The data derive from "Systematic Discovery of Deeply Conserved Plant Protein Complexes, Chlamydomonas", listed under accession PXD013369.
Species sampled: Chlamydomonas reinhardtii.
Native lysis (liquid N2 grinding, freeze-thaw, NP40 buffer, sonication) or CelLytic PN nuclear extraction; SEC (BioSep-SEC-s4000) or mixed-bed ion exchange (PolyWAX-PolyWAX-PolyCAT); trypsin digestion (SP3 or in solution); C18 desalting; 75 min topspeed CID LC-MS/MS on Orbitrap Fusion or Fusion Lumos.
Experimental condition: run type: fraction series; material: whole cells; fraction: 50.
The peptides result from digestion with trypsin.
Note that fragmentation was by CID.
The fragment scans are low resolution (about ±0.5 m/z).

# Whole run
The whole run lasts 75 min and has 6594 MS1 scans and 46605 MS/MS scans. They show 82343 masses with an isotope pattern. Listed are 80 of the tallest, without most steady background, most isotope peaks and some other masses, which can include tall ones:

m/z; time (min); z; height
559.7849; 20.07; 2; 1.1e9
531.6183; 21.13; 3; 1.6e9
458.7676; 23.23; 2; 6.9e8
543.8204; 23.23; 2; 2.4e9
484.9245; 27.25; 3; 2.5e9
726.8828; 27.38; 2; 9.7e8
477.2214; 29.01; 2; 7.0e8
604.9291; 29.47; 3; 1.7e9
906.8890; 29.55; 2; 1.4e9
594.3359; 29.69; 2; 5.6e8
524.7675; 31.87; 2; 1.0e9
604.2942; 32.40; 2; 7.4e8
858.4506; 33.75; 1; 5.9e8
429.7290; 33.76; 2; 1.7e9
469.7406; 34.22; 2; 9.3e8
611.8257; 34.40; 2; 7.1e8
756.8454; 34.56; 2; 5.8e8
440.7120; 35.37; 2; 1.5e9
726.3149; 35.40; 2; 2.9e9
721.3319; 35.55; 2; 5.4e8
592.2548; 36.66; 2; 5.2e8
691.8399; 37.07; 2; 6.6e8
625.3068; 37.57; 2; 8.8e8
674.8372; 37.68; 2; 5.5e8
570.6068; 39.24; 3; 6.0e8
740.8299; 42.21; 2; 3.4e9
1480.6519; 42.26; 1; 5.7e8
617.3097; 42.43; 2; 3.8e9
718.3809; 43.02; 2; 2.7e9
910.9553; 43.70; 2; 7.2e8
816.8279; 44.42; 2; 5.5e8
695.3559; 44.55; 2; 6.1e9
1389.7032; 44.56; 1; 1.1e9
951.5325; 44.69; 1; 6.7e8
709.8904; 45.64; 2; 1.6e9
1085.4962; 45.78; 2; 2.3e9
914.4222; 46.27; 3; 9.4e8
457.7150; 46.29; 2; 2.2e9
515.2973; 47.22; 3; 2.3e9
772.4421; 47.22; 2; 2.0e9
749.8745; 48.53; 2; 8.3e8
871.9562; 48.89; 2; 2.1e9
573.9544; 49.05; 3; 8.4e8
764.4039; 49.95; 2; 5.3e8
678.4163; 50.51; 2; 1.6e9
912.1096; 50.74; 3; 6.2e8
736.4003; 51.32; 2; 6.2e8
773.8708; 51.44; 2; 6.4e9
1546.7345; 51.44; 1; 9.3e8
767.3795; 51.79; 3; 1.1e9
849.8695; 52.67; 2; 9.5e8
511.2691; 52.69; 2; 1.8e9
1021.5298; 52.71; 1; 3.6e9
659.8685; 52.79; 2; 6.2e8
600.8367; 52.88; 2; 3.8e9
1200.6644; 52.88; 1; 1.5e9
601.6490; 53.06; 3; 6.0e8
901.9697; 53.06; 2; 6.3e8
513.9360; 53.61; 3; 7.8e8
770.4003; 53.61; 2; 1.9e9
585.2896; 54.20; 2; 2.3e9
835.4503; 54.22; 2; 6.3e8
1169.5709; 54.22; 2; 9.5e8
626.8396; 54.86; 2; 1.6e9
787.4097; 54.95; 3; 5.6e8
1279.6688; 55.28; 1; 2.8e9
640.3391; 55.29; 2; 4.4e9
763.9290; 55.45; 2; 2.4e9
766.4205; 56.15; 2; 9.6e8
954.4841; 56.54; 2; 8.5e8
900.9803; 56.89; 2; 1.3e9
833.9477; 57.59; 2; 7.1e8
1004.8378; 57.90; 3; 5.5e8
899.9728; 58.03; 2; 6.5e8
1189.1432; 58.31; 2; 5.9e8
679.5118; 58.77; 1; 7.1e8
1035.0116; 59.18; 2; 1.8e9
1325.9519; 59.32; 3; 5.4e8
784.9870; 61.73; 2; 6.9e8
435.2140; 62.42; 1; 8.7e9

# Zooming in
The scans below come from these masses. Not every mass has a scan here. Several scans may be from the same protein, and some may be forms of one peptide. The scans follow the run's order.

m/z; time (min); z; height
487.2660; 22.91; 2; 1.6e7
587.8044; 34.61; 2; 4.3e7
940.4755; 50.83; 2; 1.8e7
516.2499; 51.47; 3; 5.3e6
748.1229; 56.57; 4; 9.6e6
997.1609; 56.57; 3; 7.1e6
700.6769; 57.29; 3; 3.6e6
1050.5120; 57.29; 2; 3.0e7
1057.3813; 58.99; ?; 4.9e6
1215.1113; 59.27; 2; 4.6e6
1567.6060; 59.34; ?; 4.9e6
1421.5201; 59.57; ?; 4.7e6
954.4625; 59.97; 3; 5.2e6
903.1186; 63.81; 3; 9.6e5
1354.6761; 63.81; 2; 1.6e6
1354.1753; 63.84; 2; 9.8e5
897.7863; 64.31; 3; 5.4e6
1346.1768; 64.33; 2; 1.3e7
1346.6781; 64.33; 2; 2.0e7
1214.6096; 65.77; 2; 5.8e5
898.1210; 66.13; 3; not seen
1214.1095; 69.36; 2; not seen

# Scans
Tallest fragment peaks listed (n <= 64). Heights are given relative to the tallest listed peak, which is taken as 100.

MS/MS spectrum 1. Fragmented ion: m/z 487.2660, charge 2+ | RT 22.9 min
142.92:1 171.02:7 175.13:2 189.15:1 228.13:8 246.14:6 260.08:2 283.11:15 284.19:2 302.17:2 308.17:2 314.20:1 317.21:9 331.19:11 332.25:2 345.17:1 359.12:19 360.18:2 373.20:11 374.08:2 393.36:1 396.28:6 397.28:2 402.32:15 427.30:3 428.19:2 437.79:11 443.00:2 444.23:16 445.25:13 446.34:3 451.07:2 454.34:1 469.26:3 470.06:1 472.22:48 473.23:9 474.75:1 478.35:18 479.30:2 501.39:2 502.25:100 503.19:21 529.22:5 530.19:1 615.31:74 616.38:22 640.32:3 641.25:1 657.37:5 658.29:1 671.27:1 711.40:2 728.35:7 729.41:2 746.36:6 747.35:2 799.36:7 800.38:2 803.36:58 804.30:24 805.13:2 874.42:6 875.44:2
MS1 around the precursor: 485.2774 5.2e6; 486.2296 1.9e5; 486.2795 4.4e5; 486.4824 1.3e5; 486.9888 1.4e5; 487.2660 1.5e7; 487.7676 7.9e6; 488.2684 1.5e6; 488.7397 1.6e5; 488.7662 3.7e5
Peaks accounted for: 175.13 is y1 +R, 246.14 is y2 +A, 317.21 is y3 +A, 445.25 is y4 +Q, 502.25 is y5 +G, 615.31 is y6 +L, 746.36 is y7 +M, 803.36 is y8 +G, 402.32 is y8++, 874.42 is y9 +A, 437.79 is y9++, 171.02 is b2 +VA, 228.13 is b3 +G, 359.12 is b4 +M, 472.22 is b5 +L, 529.22 is b6 +G, 657.37 is b7 +Q, 728.35 is b8 +A, 799.36 is b9 +A, 427.30 is y4-H2O, 640.32 is b7-NH3, 331.19 is a4, 444.23 is a5, 478.35 is precursor-H2O++, 360.18 is b4 13C, 446.34 is y4 13C, 473.23 is b5 13C, 503.19 is y5 13C, 530.19 is b6 13C, 616.38 is y6 13C, 641.25 is b7-NH3 13C, 658.29 is b7 13C, 747.35 is y7 13C, 800.38 is b9 13C, 804.30 is y8 13C, 875.44 is y9 13C
Top candidate: VAGMLGQAAR 99%
From: Protein transport protein SEC23 (CHLRE_03g180850v5, A8JH39)

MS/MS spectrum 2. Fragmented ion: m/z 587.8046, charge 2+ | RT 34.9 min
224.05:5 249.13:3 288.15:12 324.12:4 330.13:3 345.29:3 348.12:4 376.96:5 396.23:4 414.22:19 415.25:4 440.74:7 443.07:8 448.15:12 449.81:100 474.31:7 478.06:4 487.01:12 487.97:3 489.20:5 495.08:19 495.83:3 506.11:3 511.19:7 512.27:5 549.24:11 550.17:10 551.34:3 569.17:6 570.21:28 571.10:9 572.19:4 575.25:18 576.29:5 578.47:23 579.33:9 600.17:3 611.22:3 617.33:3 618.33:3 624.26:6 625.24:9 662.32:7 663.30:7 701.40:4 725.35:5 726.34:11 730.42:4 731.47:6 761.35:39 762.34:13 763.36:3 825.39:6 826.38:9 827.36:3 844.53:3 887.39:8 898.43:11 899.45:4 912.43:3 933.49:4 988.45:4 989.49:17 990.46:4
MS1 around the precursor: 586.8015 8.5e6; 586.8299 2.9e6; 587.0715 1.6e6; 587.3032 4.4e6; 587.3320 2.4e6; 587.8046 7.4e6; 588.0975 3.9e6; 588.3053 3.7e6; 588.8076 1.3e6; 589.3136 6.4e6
Peaks accounted for: 288.15 is y2 +LR, 474.31 is y4 +GE, 575.25 is y5 +T, 761.35 is y6 +W, 898.43 is y7 +H, 449.81 is y7++, 414.22 is b3 +YLH, 600.17 is b4 +W, 701.40 is b5 +T, 887.39 is b7 +GE, 396.23 is b3-H2O, 249.13 is a2, 415.25 is b3 13C, 576.29 is y5 13C, 762.34 is y6 13C, 899.45 is y7 13C
Top candidate: YLHWTGELR 99%
From: Protein transport protein SEC23 (CHLRE_03g180850v5, A8JH39)

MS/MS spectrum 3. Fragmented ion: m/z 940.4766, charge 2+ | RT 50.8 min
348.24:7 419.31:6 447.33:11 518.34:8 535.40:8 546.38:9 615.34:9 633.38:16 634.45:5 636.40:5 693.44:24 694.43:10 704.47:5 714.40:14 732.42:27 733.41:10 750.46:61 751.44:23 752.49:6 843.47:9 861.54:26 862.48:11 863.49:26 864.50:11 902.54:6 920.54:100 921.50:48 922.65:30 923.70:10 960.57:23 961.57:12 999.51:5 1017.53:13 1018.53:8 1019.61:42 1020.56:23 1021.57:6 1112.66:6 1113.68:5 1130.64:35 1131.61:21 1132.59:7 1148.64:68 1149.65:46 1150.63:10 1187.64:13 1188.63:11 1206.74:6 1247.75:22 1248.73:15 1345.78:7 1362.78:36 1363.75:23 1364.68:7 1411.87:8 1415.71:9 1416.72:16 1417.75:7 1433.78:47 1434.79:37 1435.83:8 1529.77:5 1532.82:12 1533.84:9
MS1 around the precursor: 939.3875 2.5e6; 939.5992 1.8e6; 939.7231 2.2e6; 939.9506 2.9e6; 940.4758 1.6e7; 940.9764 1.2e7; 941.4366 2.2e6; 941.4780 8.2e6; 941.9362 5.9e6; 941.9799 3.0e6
Peaks accounted for: 535.40 is y4, 636.40 is y5 +T, 693.44 is y6 +G, 750.46 is y7 +G, 863.49 is y8 +L, 920.54 is y9 +G, 1019.61 is y10 +V, 1148.64 is y11 +E, 1247.75 is y12 +V, 1362.78 is y13 +D, 1433.78 is y14 +A, 1532.82 is y15 +V, 348.24 is b3 +SPY, 447.33 is b4 +V, 518.34 is b5 +A, 633.38 is b6 +D, 732.42 is b7 +V, 861.54 is b8 +E, 960.57 is b9 +V, 1017.53 is b10 +G, 1130.64 is b11 +L, 1187.64 is b12 +G, 902.54 is y9-H2O, 1415.71 is y14-H2O, 1416.72 is y14-NH3, 615.34 is b6-H2O, 714.40 is b7-H2O, 843.47 is b8-H2O, 999.51 is b10-H2O, 1112.66 is b11-H2O, 1529.77 is b16-H2O, 419.31 is a4, 704.47 is a7, 634.45 is b6 13C, 694.43 is y6 13C, 751.44 is y7 13C, 862.48 is b8 13C, 864.50 is y8 13C, 921.50 is y9 13C, 961.57 is b9 13C, 1018.53 is b10 13C, 1020.56 is y10 13C, 1113.68 is b11-H2O 13C, 1149.65 is y11 13C, 1188.63 is b12 13C, 1248.73 is y12 13C, 1363.75 is y13 13C, 1417.75 is y14-NH3 13C, 1434.79 is y14 13C, 1533.84 is y15 13C
Top candidate: SPYVADVEVGLGGTTTWK 99%
From: Protein transport protein SEC23 (CHLRE_03g180850v5, A8JH39)

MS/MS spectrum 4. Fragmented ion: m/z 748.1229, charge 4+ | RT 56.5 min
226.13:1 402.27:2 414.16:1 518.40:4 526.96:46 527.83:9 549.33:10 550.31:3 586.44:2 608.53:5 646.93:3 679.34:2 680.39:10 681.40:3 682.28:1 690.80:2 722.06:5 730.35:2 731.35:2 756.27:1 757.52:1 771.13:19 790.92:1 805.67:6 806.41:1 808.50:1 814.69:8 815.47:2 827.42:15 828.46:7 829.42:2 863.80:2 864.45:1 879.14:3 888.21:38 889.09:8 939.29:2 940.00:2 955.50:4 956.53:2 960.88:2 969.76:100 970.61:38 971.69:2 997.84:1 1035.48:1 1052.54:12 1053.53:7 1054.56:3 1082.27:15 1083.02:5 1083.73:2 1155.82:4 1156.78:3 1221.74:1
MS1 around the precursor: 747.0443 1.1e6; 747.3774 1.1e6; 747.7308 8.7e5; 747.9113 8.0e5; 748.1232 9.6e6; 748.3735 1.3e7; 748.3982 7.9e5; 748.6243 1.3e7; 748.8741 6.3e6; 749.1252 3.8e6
Peaks accounted for: 402.27 is y3 +NLR, 549.33 is y4 +F, 680.39 is y5 +M, 827.42 is y6 +F, 955.50 is y7 +Q, 1052.54 is y8 +P, 526.96 is y8++, 608.53 is y9++ +Y, 771.13 is b13++, 888.21 is b15++ +SF, 969.76 is b16++ +Y, 1082.27 is b18++ +PQ, 1155.82 is b19++ +F, 879.14 is b15-H2O++, 814.69 is b14++ or b20+++, 550.31 is y4 13C, 681.40 is y5 13C, 828.46 is y6 13C, 956.53 is y7 13C, 1053.53 is y8 13C
Top candidate: KDDPQSFNLRPELSFYPQFMFNLR 90%
From: Protein transport protein SEC23 (CHLRE_03g180850v5, A8JH39)

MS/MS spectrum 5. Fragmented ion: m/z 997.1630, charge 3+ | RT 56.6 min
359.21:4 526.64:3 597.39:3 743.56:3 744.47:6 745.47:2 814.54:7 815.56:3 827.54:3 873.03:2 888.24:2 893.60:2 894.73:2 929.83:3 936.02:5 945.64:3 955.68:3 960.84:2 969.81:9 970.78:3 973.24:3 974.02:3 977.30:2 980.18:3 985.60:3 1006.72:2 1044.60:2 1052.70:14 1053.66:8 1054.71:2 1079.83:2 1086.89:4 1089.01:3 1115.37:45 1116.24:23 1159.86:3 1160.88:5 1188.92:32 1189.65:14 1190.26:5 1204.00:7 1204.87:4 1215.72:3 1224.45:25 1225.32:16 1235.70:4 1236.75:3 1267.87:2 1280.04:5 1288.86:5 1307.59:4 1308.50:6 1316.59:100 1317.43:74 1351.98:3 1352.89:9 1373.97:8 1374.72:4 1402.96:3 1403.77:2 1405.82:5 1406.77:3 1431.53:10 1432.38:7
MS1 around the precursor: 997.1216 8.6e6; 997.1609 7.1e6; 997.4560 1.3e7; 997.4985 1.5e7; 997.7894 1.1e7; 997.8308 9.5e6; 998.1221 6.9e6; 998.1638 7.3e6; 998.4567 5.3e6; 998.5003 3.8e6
The same neutral mass as scan 4, in a different charge state and at about the same time. The peaks in common include that scan's b16++, y6 and y8.
Peaks accounted for: 827.54 is y6, 1052.70 is y8 +PQ, 1215.72 is y9 +Y, 973.24 is y15++, 1267.87 is y20++, 1316.59 is y21++ +P, 1373.97 is y22++ +D, 1431.53 is y23++ +D, 359.21 is b3 +KDD, 969.81 is b16++, 1053.66 is y8 13C
Top candidate: KDDPQSFNLRPELSFYPQFMFNLR 99%
From: Protein transport protein SEC23 (CHLRE_03g180850v5, A8JH39)

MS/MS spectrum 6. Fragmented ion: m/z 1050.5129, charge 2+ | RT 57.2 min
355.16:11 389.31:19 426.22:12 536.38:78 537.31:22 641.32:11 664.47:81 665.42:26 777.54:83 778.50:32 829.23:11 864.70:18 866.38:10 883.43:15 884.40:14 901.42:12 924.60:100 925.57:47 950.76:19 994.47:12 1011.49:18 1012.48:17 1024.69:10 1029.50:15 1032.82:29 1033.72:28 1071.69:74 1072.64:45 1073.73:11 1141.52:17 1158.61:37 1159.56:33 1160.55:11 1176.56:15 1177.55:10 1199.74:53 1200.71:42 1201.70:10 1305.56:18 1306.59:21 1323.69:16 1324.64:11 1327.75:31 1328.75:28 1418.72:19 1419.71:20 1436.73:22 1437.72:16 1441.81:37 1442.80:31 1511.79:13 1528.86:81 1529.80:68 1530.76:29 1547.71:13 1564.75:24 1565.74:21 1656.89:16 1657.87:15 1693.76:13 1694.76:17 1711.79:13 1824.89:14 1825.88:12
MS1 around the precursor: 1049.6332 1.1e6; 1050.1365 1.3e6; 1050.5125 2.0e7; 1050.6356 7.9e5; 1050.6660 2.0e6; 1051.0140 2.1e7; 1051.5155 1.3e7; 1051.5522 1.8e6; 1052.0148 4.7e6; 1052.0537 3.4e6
Peaks accounted for: 389.31 is y3 +ITR, 536.38 is y4 +F, 664.47 is y5 +Q, 777.54 is y6 +L, 924.60 is y7 +F, 1071.69 is y8 +F, 1199.74 is y9 +Q, 1327.75 is y10 +Q, 1441.81 is y11 +N, 1528.86 is y12 +S, 1656.89 is y13 +Q, 829.23 is y13++, 864.70 is y14++ +A, 950.76 is y16++ +GD, 901.42 is b9, 1029.50 is b10 +Q, 1176.56 is b11 +F, 1323.69 is b12 +F, 1436.73 is b13 +L, 1564.75 is b14 +Q, 1711.79 is b15 +F, 1824.89 is b16 +I, 1511.79 is y12-NH3, 355.16 is b4-H2O, 426.22 is b5-H2O, 641.32 is b7-H2O, 883.43 is b9-H2O, 1011.49 is b10-H2O, 1158.61 is b11-H2O, 1305.56 is b12-H2O, 1306.59 is b12-NH3, 1418.72 is b13-H2O, 1419.71 is b13-NH3, 1547.71 is b14-NH3, 1693.76 is b15-H2O, 1694.76 is b15-NH3, 537.31 is y4 13C, 665.42 is y5 13C, 778.50 is y6 13C, 925.57 is y7 13C, 1072.64 is y8 13C, 1159.56 is b11-H2O 13C, 1177.55 is b11 13C, 1200.71 is y9 13C, 1324.64 is b12 13C, 1328.75 is y10 13C, 1437.72 is b13 13C, 1442.80 is y11 13C, 1529.80 is y12 13C, 1565.74 is b14 13C, 1657.87 is y13 13C, 1825.88 is b16 13C
Top candidate: EAGDAQSNQQFFLQFITR 99%
From: Protein transport protein SEC23 (CHLRE_03g180850v5, A8JH39)

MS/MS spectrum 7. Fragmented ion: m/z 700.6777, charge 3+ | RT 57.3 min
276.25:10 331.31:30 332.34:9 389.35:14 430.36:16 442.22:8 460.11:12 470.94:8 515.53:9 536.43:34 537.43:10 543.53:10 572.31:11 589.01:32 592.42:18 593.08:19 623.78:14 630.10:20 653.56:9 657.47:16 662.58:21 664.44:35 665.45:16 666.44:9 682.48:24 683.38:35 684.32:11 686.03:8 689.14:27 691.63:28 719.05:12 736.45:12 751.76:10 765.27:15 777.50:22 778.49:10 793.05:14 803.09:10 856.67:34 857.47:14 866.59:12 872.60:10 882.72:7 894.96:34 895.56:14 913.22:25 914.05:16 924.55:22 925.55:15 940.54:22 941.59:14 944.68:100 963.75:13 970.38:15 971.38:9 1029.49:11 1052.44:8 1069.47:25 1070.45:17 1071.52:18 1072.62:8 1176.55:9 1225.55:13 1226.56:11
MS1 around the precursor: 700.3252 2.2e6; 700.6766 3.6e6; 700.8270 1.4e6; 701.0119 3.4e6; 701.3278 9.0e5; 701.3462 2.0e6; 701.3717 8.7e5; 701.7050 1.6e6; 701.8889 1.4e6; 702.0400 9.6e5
Same neutral mass as scan 6, in a different charge state and at about the same time. Recurring here: scan 6's b10, b11, y3, y4, y5, y6, y7 and y8.
Peaks accounted for: 276.25 is y2 +TR, 389.35 is y3 +I, 536.43 is y4 +F, 664.44 is y5 +Q, 777.50 is y6 +L, 924.55 is y7 +F, 1071.52 is y8 +F, 765.27 is y12++, 572.31 is b6, 1029.49 is b10, 515.53 is b10++, 1176.55 is b11 +F, 589.01 is b11++, 662.58 is b12++ +F, 719.05 is b13++ +L, 856.67 is b15++ +QF, 963.75 is b17++ +IT, 442.22 is b9-H2O++, 913.22 is b16++ or y15-H2O++, 537.43 is y4 13C, 665.45 is y5 13C, 778.49 is y6 13C, 925.55 is y7 13C, 1072.62 is y8 13C
Top candidate: EAGDAQSNQQFFLQFITR 90%
From: Protein transport protein SEC23 (CHLRE_03g180850v5, A8JH39)

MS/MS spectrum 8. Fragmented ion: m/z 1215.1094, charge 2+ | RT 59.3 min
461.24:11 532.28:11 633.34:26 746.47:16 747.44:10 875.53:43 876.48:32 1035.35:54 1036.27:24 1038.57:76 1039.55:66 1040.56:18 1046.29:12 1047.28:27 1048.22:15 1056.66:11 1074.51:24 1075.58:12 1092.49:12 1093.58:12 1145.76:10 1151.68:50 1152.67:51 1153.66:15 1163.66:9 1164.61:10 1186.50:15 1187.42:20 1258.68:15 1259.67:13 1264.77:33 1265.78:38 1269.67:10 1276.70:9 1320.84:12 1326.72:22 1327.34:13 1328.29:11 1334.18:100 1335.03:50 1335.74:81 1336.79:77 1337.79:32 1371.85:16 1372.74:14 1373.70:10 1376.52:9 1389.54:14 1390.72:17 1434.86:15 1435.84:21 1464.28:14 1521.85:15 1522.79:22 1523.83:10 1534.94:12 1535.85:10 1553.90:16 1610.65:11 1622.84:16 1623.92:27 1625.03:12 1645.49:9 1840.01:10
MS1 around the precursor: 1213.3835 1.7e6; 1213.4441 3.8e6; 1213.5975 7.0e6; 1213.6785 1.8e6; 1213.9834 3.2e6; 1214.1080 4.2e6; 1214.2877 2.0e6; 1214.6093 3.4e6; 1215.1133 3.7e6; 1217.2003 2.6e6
Peaks accounted for: 461.24 is y4, 532.28 is y5 +A, 633.34 is y6 +T, 746.47 is y7 +I, 875.53 is y8 +E, 1038.57 is y9 +Y, 1151.68 is y10 +L, 1264.77 is y11 +L, 1335.74 is y12 +A, 1434.86 is y13 +V, 1521.85 is y14 +S, 1622.84 is y15 +T, 1092.49 is b10, 1163.66 is b11 +A, 1276.70 is b12 +L, 1074.51 is b10-H2O, 1258.68 is b12-H2O, 747.44 is y7 13C, 1075.58 is b10-H2O 13C, 1259.67 is b12-H2O 13C, 1336.79 is y12 13C
Top candidate: LC(cam)SLDSETSVALLYEITATANR via the M+2 peak 99%
From: Protein transport protein SEC23 (CHLRE_03g180850v5, A8JH39)

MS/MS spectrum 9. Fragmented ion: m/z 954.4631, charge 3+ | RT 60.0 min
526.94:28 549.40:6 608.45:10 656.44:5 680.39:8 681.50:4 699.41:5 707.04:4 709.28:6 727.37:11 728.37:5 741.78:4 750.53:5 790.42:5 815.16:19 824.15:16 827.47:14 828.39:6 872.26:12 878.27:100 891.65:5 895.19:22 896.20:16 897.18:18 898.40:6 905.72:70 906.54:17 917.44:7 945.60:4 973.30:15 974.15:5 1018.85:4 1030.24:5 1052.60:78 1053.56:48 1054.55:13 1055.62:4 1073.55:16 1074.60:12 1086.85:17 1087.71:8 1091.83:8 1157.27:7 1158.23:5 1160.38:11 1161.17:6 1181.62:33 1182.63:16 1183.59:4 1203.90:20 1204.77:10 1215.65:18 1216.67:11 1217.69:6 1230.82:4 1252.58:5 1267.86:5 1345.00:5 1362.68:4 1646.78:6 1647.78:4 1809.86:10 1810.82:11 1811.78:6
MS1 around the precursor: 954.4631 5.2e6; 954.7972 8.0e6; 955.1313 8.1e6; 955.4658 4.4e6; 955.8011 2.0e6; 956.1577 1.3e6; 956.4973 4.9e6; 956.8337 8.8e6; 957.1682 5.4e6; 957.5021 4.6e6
Against scan 4, the neutral mass is about 128.10 Da lighter. The peaks in common include that scan's y4, y5, y6, y8, y8++ and y9++. Moved by the same mass, divided by the ion's charge: that scan's b13++ to 707.04 (b12++ here), b15++ to 824.15 (b14++ here), b16++ to 905.72 (b15++ here), b19++ to 1091.83 (b18++ here).
Peaks accounted for: 549.40 is y4, 680.39 is y5 +M, 827.47 is y6 +F, 1052.60 is y8 +PQ, 526.94 is y8++, 1215.65 is y9 +Y, 608.45 is y9++, 1362.68 is y10 +F, 895.19 is y14++, 973.30 is y15++ +R, 1086.85 is y17++ +NL, 1160.38 is y18++ +F, 1203.90 is y19++ +S, 1267.86 is y20++ +Q, 878.27 is y21+++ +P, 917.44 is b8, 1073.55 is b9 +R, 707.04 is b12++ +PEL, 750.53 is b13++ +S, 1646.78 is b14 +F, 824.15 is b14++, 1809.86 is b15 +Y, 905.72 is b15++, 1091.83 is b18++ +PQF, 1157.27 is b19++ +M, 1230.82 is b20++ +F, 815.16 is b14-H2O++, 681.50 is y5 13C, 828.39 is y6 13C, 1053.56 is y8 13C, 1074.60 is b9 13C, 1216.67 is y9 13C, 1647.78 is b14 13C, 1810.82 is b15 13C
Top candidate: DDPQSFNLRPELSFYPQFMFNLR 99%
From: Protein transport protein SEC23 (CHLRE_03g180850v5, A8JH39)

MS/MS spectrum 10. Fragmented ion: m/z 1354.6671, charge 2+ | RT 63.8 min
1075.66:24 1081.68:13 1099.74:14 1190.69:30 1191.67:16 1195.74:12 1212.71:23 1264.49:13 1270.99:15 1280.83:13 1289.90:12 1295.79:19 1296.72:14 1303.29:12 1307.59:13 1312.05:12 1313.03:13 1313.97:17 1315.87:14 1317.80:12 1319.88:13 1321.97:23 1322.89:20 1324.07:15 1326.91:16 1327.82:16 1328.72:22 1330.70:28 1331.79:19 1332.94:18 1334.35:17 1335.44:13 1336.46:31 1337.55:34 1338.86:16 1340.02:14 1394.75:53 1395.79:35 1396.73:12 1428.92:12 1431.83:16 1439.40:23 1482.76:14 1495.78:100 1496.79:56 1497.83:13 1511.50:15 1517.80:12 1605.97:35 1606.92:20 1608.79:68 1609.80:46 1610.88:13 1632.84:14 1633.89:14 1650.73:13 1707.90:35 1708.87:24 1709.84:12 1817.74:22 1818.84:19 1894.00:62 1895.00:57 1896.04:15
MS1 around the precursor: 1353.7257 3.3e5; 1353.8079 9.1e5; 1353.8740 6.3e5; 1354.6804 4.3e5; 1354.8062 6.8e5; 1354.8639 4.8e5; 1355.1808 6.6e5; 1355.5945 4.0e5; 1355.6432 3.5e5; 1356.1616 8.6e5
Peaks accounted for: 1075.66 is y10, 1190.69 is y11 +D, 1337.55 is y12 +F, 1394.75 is y13 +G, 1495.78 is y14 +T, 1608.79 is y15 +I, 1707.90 is y16 +V, 1894.00 is y18 +GE, 1099.74 is b10, 1212.71 is b11 +I, 1517.80 is b14 +TGF, 1632.84 is b15 +D, 1081.68 is b10-H2O, 1295.79 is b12-H2O, 1195.74 is b11-NH3 or y23-H2O++, 1191.67 is y11 13C, 1395.79 is y13 13C, 1496.79 is y14 13C, 1609.80 is y15 13C, 1633.89 is b15 13C, 1708.87 is y16 13C, 1895.00 is y18 13C
Top candidate: WIDGTQIGEVITGFDQEAAAVLM(ox)AR via the M+1 peak 85%
From: Protein transport protein SEC23 (CHLRE_03g180850v5, A8JH39)

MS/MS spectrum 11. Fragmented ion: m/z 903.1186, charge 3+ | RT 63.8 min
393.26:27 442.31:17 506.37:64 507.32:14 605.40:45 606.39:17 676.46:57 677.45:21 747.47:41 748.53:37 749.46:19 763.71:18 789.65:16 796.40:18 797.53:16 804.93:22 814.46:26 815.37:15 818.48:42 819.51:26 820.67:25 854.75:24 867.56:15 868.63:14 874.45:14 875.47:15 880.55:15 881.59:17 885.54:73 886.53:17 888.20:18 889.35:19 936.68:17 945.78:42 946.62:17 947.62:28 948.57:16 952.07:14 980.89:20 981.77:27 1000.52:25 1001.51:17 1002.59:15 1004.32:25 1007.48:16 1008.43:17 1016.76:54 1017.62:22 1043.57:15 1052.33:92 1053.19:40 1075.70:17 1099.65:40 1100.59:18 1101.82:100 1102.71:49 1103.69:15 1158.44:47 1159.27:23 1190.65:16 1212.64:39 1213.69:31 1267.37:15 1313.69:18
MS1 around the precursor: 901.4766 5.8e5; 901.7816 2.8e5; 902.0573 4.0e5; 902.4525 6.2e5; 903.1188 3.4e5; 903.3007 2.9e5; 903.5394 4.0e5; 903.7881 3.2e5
Peaks accounted for: 393.26 is y3 +M(ox)AR, 506.37 is y4 +L, 605.40 is y5 +V, 676.46 is y6 +A, 747.47 is y7 +A, 818.48 is y8 +A, 1075.70 is y10 +QE, 1190.65 is y11 +D, 804.93 is y15++, 854.75 is y16++ +V, 1004.32 is y19++ +IGE, 814.46 is b7, 1000.52 is b9 +GE, 1099.65 is b10 +V, 1212.64 is b11 +I, 1313.69 is b12 +T, 945.78 is b17++, 1016.76 is b19++ +AA, 1052.33 is b20++ +A, 1101.82 is b21++ +V, 1158.44 is b22++ +L, 1267.37 is b24++ +M(ox)A, 936.68 is b17-H2O++, 947.62 is y9 or y18++, 507.32 is y4 13C, 606.39 is y5 13C, 677.45 is y6 13C, 815.37 is b7 13C, 819.51 is y8 13C, 1001.51 is b9 13C, 1100.59 is b10 13C, 1213.69 is b11 13C
Top candidate: WIDGTQIGEVITGFDQEAAAVLM(ox)AR 99%
From: Protein transport protein SEC23 (CHLRE_03g180850v5, A8JH39)

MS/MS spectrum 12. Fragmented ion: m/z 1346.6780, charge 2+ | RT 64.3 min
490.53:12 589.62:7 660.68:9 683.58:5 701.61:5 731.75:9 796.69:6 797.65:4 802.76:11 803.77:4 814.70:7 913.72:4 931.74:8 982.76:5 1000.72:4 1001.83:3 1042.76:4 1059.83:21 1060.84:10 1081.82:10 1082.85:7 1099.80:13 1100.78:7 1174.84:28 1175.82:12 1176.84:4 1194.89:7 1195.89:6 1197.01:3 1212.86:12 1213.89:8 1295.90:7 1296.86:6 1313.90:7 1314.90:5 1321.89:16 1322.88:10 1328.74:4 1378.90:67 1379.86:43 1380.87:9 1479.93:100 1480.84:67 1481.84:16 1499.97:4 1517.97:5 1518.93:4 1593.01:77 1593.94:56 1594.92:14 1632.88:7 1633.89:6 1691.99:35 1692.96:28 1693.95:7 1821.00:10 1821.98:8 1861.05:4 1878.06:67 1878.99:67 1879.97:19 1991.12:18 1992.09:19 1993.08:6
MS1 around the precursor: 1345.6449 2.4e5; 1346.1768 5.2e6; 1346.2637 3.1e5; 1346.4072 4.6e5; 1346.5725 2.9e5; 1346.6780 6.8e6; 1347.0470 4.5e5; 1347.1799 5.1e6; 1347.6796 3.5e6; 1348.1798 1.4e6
Peaks accounted for: 490.53 is y4, 589.62 is y5 +V, 660.68 is y6 +A, 802.76 is y8 +AA, 931.74 is y9 +E, 1059.83 is y10 +Q, 1174.84 is y11 +D, 1321.89 is y12 +F, 1378.90 is y13 +G, 1479.93 is y14 +T, 1593.01 is y15 +I, 1691.99 is y16 +V, 1821.00 is y17 +E, 1878.06 is y18 +G, 1991.12 is y19 +I, 701.61 is b6, 814.70 is b7 +I, 1000.72 is b9 +GE, 1099.80 is b10 +V, 1212.86 is b11 +I, 1313.90 is b12 +T, 1517.97 is b14 +GF, 1632.88 is b15 +D, 913.72 is y9-H2O, 1042.76 is y10-NH3, 1861.05 is y18-NH3, 683.58 is b6-H2O, 796.69 is b7-H2O, 982.76 is b9-H2O, 1081.82 is b10-H2O, 1194.89 is b11-H2O, 1295.90 is b12-H2O, 1499.97 is b14-H2O, 731.75 is y7 or y14-H2O++, 803.77 is y8 13C, 1060.84 is y10 13C, 1100.78 is b10 13C, 1175.82 is y11 13C, 1213.89 is b11 13C, 1314.90 is b12 13C, 1322.88 is y12 13C, 1379.86 is y13 13C, 1480.84 is y14 13C, 1518.93 is b14 13C, 1593.94 is y15 13C, 1633.89 is b15 13C, 1692.96 is y16 13C, 1821.98 is y17 13C, 1878.99 is y18 13C, 1992.09 is y19 13C
Top candidate: WIDGTQIGEVITGFDQEAAAVLMAR via the M+1 peak 99%
From: Protein transport protein SEC23 (CHLRE_03g180850v5, A8JH39)

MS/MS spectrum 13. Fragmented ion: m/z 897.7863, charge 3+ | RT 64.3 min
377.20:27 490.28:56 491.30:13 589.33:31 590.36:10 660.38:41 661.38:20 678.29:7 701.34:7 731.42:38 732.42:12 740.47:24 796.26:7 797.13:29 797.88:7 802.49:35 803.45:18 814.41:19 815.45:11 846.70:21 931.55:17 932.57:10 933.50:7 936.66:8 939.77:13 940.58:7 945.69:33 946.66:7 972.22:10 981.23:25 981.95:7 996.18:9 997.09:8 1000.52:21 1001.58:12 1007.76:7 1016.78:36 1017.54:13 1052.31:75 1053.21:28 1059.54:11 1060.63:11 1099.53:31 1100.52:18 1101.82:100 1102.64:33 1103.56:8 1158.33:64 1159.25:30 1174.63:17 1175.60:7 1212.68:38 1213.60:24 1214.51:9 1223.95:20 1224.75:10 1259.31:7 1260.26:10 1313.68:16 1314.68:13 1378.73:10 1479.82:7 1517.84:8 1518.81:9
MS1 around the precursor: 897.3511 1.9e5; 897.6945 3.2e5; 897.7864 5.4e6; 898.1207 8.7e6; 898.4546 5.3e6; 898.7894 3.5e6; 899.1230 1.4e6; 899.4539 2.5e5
Compared with scan 11, this peptide measures about 16.00 Da lighter. Recurring here: scan 11's b10, b11, b12, b17++, b19++, b20++, b21++ and b22++. Shifted by that mass, divided by the ion's charge: that scan's b24++ to 1259.31, y3 to 377.20, y4 to 490.28, y5 to 589.33, y6 to 660.38.
Peaks accounted for: 377.20 is y3 +MAR, 490.28 is y4 +L, 589.33 is y5 +V, 660.38 is y6 +A, 731.42 is y7 +A, 802.49 is y8 +A, 931.55 is y9 +E, 1059.54 is y10 +Q, 1174.63 is y11 +D, 1378.73 is y13 +GF, 1479.82 is y14 +T, 740.47 is y14++, 797.13 is y15++ +I, 846.70 is y16++ +V, 939.77 is y18++ +GE, 996.18 is y19++ +I, 701.34 is b6, 814.41 is b7 +I, 1000.52 is b9 +GE, 1099.53 is b10 +V, 1212.68 is b11 +I, 1313.68 is b12 +T, 1517.84 is b14 +GF, 945.69 is b17++ +DQE, 981.23 is b18++ +A, 1016.78 is b19++ +A, 1052.31 is b20++ +A, 1101.82 is b21++ +V, 1158.33 is b22++ +L, 1223.95 is b23++ +M, 1259.31 is b24++ +A, 936.66 is b17-H2O++, 972.22 is b18-H2O++, 1007.76 is b19-H2O++, 491.30 is y4 13C, 590.36 is y5 13C, 732.42 is y7 13C, 803.45 is y8 13C, 815.45 is b7 13C, 932.57 is y9 13C, 1001.58 is b9 13C, 1100.52 is b10 13C, 1175.60 is y11 13C, 1213.60 is b11 13C, 1314.68 is b12 13C
Top candidate: WIDGTQIGEVITGFDQEAAAVLMAR 99%
From: Protein transport protein SEC23 (CHLRE_03g180850v5, A8JH39)

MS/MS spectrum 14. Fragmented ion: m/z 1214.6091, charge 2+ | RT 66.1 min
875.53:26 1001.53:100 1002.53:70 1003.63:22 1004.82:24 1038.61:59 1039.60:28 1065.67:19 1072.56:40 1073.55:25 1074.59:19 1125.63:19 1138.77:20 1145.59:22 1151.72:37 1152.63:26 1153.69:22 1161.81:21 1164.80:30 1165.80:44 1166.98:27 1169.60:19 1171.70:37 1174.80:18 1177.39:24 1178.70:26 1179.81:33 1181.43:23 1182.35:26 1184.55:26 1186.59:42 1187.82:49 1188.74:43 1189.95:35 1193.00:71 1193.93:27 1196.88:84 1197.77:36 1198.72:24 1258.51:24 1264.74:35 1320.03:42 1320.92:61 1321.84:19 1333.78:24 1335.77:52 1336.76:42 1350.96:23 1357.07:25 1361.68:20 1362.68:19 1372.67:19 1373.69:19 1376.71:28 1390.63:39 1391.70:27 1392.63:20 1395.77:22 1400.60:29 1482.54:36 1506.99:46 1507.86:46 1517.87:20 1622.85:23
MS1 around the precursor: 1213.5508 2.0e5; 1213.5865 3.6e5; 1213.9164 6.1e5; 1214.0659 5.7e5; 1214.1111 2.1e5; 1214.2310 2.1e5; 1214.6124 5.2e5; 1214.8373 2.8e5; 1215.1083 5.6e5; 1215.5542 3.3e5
Peaks accounted for: 875.53 is y8, 1038.61 is y9 +Y, 1151.72 is y10 +L, 1264.74 is y11 +L, 1335.77 is y12 +A, 1622.85 is y15 +TSV, 1145.59 is b11-H2O, 1039.60 is y9 13C, 1152.63 is y10 13C, 1336.76 is y12 13C
Top candidate: LC(cam)SLDSETSVALLYEITATANR via the M+1 peak 90%
From: Protein transport protein SEC23 (CHLRE_03g180850v5, A8JH39)

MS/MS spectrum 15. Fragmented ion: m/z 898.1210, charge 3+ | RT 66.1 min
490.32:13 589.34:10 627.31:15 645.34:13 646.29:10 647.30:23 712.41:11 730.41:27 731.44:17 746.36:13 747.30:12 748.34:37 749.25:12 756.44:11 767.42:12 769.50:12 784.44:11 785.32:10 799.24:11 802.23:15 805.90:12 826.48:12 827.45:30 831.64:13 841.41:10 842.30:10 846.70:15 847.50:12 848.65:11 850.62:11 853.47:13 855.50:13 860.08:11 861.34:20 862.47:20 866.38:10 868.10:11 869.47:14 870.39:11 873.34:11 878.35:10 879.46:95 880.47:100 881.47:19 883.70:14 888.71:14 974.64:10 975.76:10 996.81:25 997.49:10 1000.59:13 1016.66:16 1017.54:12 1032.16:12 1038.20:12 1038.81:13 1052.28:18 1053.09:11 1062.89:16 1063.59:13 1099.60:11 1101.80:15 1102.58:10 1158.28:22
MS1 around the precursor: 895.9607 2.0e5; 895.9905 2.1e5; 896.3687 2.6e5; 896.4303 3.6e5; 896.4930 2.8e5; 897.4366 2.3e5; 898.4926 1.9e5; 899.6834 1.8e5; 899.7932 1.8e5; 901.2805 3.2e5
Peaks accounted for: 490.32 is y4, 589.34 is y5 +V, 846.70 is y16++, 1000.59 is b9, 1099.60 is b10 +V, 880.47 is b16++, 1016.66 is b19++ +EAA, 1052.28 is b20++ +A, 1158.28 is b22++ +VL, 853.47 is b8-H2O, 1101.80 is b21++ or y21-H2O++
Top candidate: WIDGTQIGEVITGFDQEAAAVLMAR via the M+1 peak 85%
From: Protein transport protein SEC23 (CHLRE_03g180850v5, A8JH39)

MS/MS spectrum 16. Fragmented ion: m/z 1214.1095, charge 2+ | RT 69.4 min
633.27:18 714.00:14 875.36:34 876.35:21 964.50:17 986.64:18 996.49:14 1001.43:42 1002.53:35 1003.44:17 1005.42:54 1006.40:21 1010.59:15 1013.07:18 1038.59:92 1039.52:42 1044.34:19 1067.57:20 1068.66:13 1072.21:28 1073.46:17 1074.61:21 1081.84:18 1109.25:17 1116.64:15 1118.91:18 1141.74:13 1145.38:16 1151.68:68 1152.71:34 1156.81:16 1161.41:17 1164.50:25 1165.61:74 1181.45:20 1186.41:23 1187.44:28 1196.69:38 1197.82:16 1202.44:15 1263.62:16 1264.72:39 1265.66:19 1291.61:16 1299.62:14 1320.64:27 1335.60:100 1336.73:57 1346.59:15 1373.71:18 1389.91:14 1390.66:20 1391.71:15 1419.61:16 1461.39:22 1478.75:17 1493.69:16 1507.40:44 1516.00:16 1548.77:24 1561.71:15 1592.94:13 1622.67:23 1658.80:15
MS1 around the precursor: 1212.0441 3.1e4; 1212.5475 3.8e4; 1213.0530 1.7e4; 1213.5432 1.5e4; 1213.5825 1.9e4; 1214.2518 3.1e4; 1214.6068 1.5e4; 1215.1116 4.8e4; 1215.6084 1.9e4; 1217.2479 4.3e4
Peaks accounted for: 633.27 is y6, 875.36 is y8 +EI, 1038.59 is y9 +Y, 1151.68 is y10 +L, 1264.72 is y11 +L, 1335.60 is y12 +A, 1622.67 is y15 +TSV, 1145.38 is b11-H2O, 876.35 is y8 13C, 1039.52 is y9 13C, 1152.71 is y10 13C, 1265.66 is y11 13C, 1336.73 is y12 13C
Top candidate: LC(cam)SLDSETSVALLYEITATANR 85%
From: Protein transport protein SEC23 (CHLRE_03g180850v5, A8JH39)

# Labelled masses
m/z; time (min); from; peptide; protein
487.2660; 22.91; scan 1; VAGMLGQAAR; Protein transport protein SEC23 (A8JH39)
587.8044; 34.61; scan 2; YLHWTGELR; Protein transport protein SEC23 (A8JH39)
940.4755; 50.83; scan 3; SPYVADVEVGLGGTTTWK; Protein transport protein SEC23 (A8JH39)
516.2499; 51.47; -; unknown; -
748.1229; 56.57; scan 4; KDDPQSFNLRPELSFYPQFMFNLR; Protein transport protein SEC23 (A8JH39)
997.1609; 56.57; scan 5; KDDPQSFNLRPELSFYPQFMFNLR; Protein transport protein SEC23 (A8JH39)
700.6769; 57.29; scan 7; EAGDAQSNQQFFLQFITR; Protein transport protein SEC23 (A8JH39)
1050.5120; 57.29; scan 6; EAGDAQSNQQFFLQFITR; Protein transport protein SEC23 (A8JH39)
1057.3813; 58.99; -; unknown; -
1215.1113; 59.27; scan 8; LC(cam)SLDSETSVALLYEITATANR via the M+2 peak; Protein transport protein SEC23 (A8JH39)
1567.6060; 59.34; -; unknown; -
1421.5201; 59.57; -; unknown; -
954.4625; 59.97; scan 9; DDPQSFNLRPELSFYPQFMFNLR; Protein transport protein SEC23 (A8JH39)
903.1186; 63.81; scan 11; WIDGTQIGEVITGFDQEAAAVLM(ox)AR; Protein transport protein SEC23 (A8JH39)
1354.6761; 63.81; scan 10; WIDGTQIGEVITGFDQEAAAVLM(ox)AR via the M+1 peak; Protein transport protein SEC23 (A8JH39)
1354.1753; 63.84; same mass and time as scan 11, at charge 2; WIDGTQIGEVITGFDQEAAAVLM(ox)AR; Protein transport protein SEC23 (A8JH39)
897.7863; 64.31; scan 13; WIDGTQIGEVITGFDQEAAAVLMAR; Protein transport protein SEC23 (A8JH39)
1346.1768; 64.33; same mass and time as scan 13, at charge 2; WIDGTQIGEVITGFDQEAAAVLMAR; Protein transport protein SEC23 (A8JH39)
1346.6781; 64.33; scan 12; WIDGTQIGEVITGFDQEAAAVLMAR via the M+1 peak; Protein transport protein SEC23 (A8JH39)
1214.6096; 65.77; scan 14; LC(cam)SLDSETSVALLYEITATANR via the M+1 peak; Protein transport protein SEC23 (A8JH39)
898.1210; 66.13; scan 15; WIDGTQIGEVITGFDQEAAAVLMAR via the M+1 peak; Protein transport protein SEC23 (A8JH39)
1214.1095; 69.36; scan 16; LC(cam)SLDSETSVALLYEITATANR; Protein transport protein SEC23 (A8JH39)

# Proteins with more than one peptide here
- Scans 1, 2, 3, 4, 5, 6, 7, 8, 9, 10, 11, 12, 13, 14, 15 and 16: 8 peptides of Protein transport protein SEC23 (CHLRE_03g180850v5, A8JH39). These scans cover residues 416-425, 430-496, 506-530 and 564-587 of its 762 residues.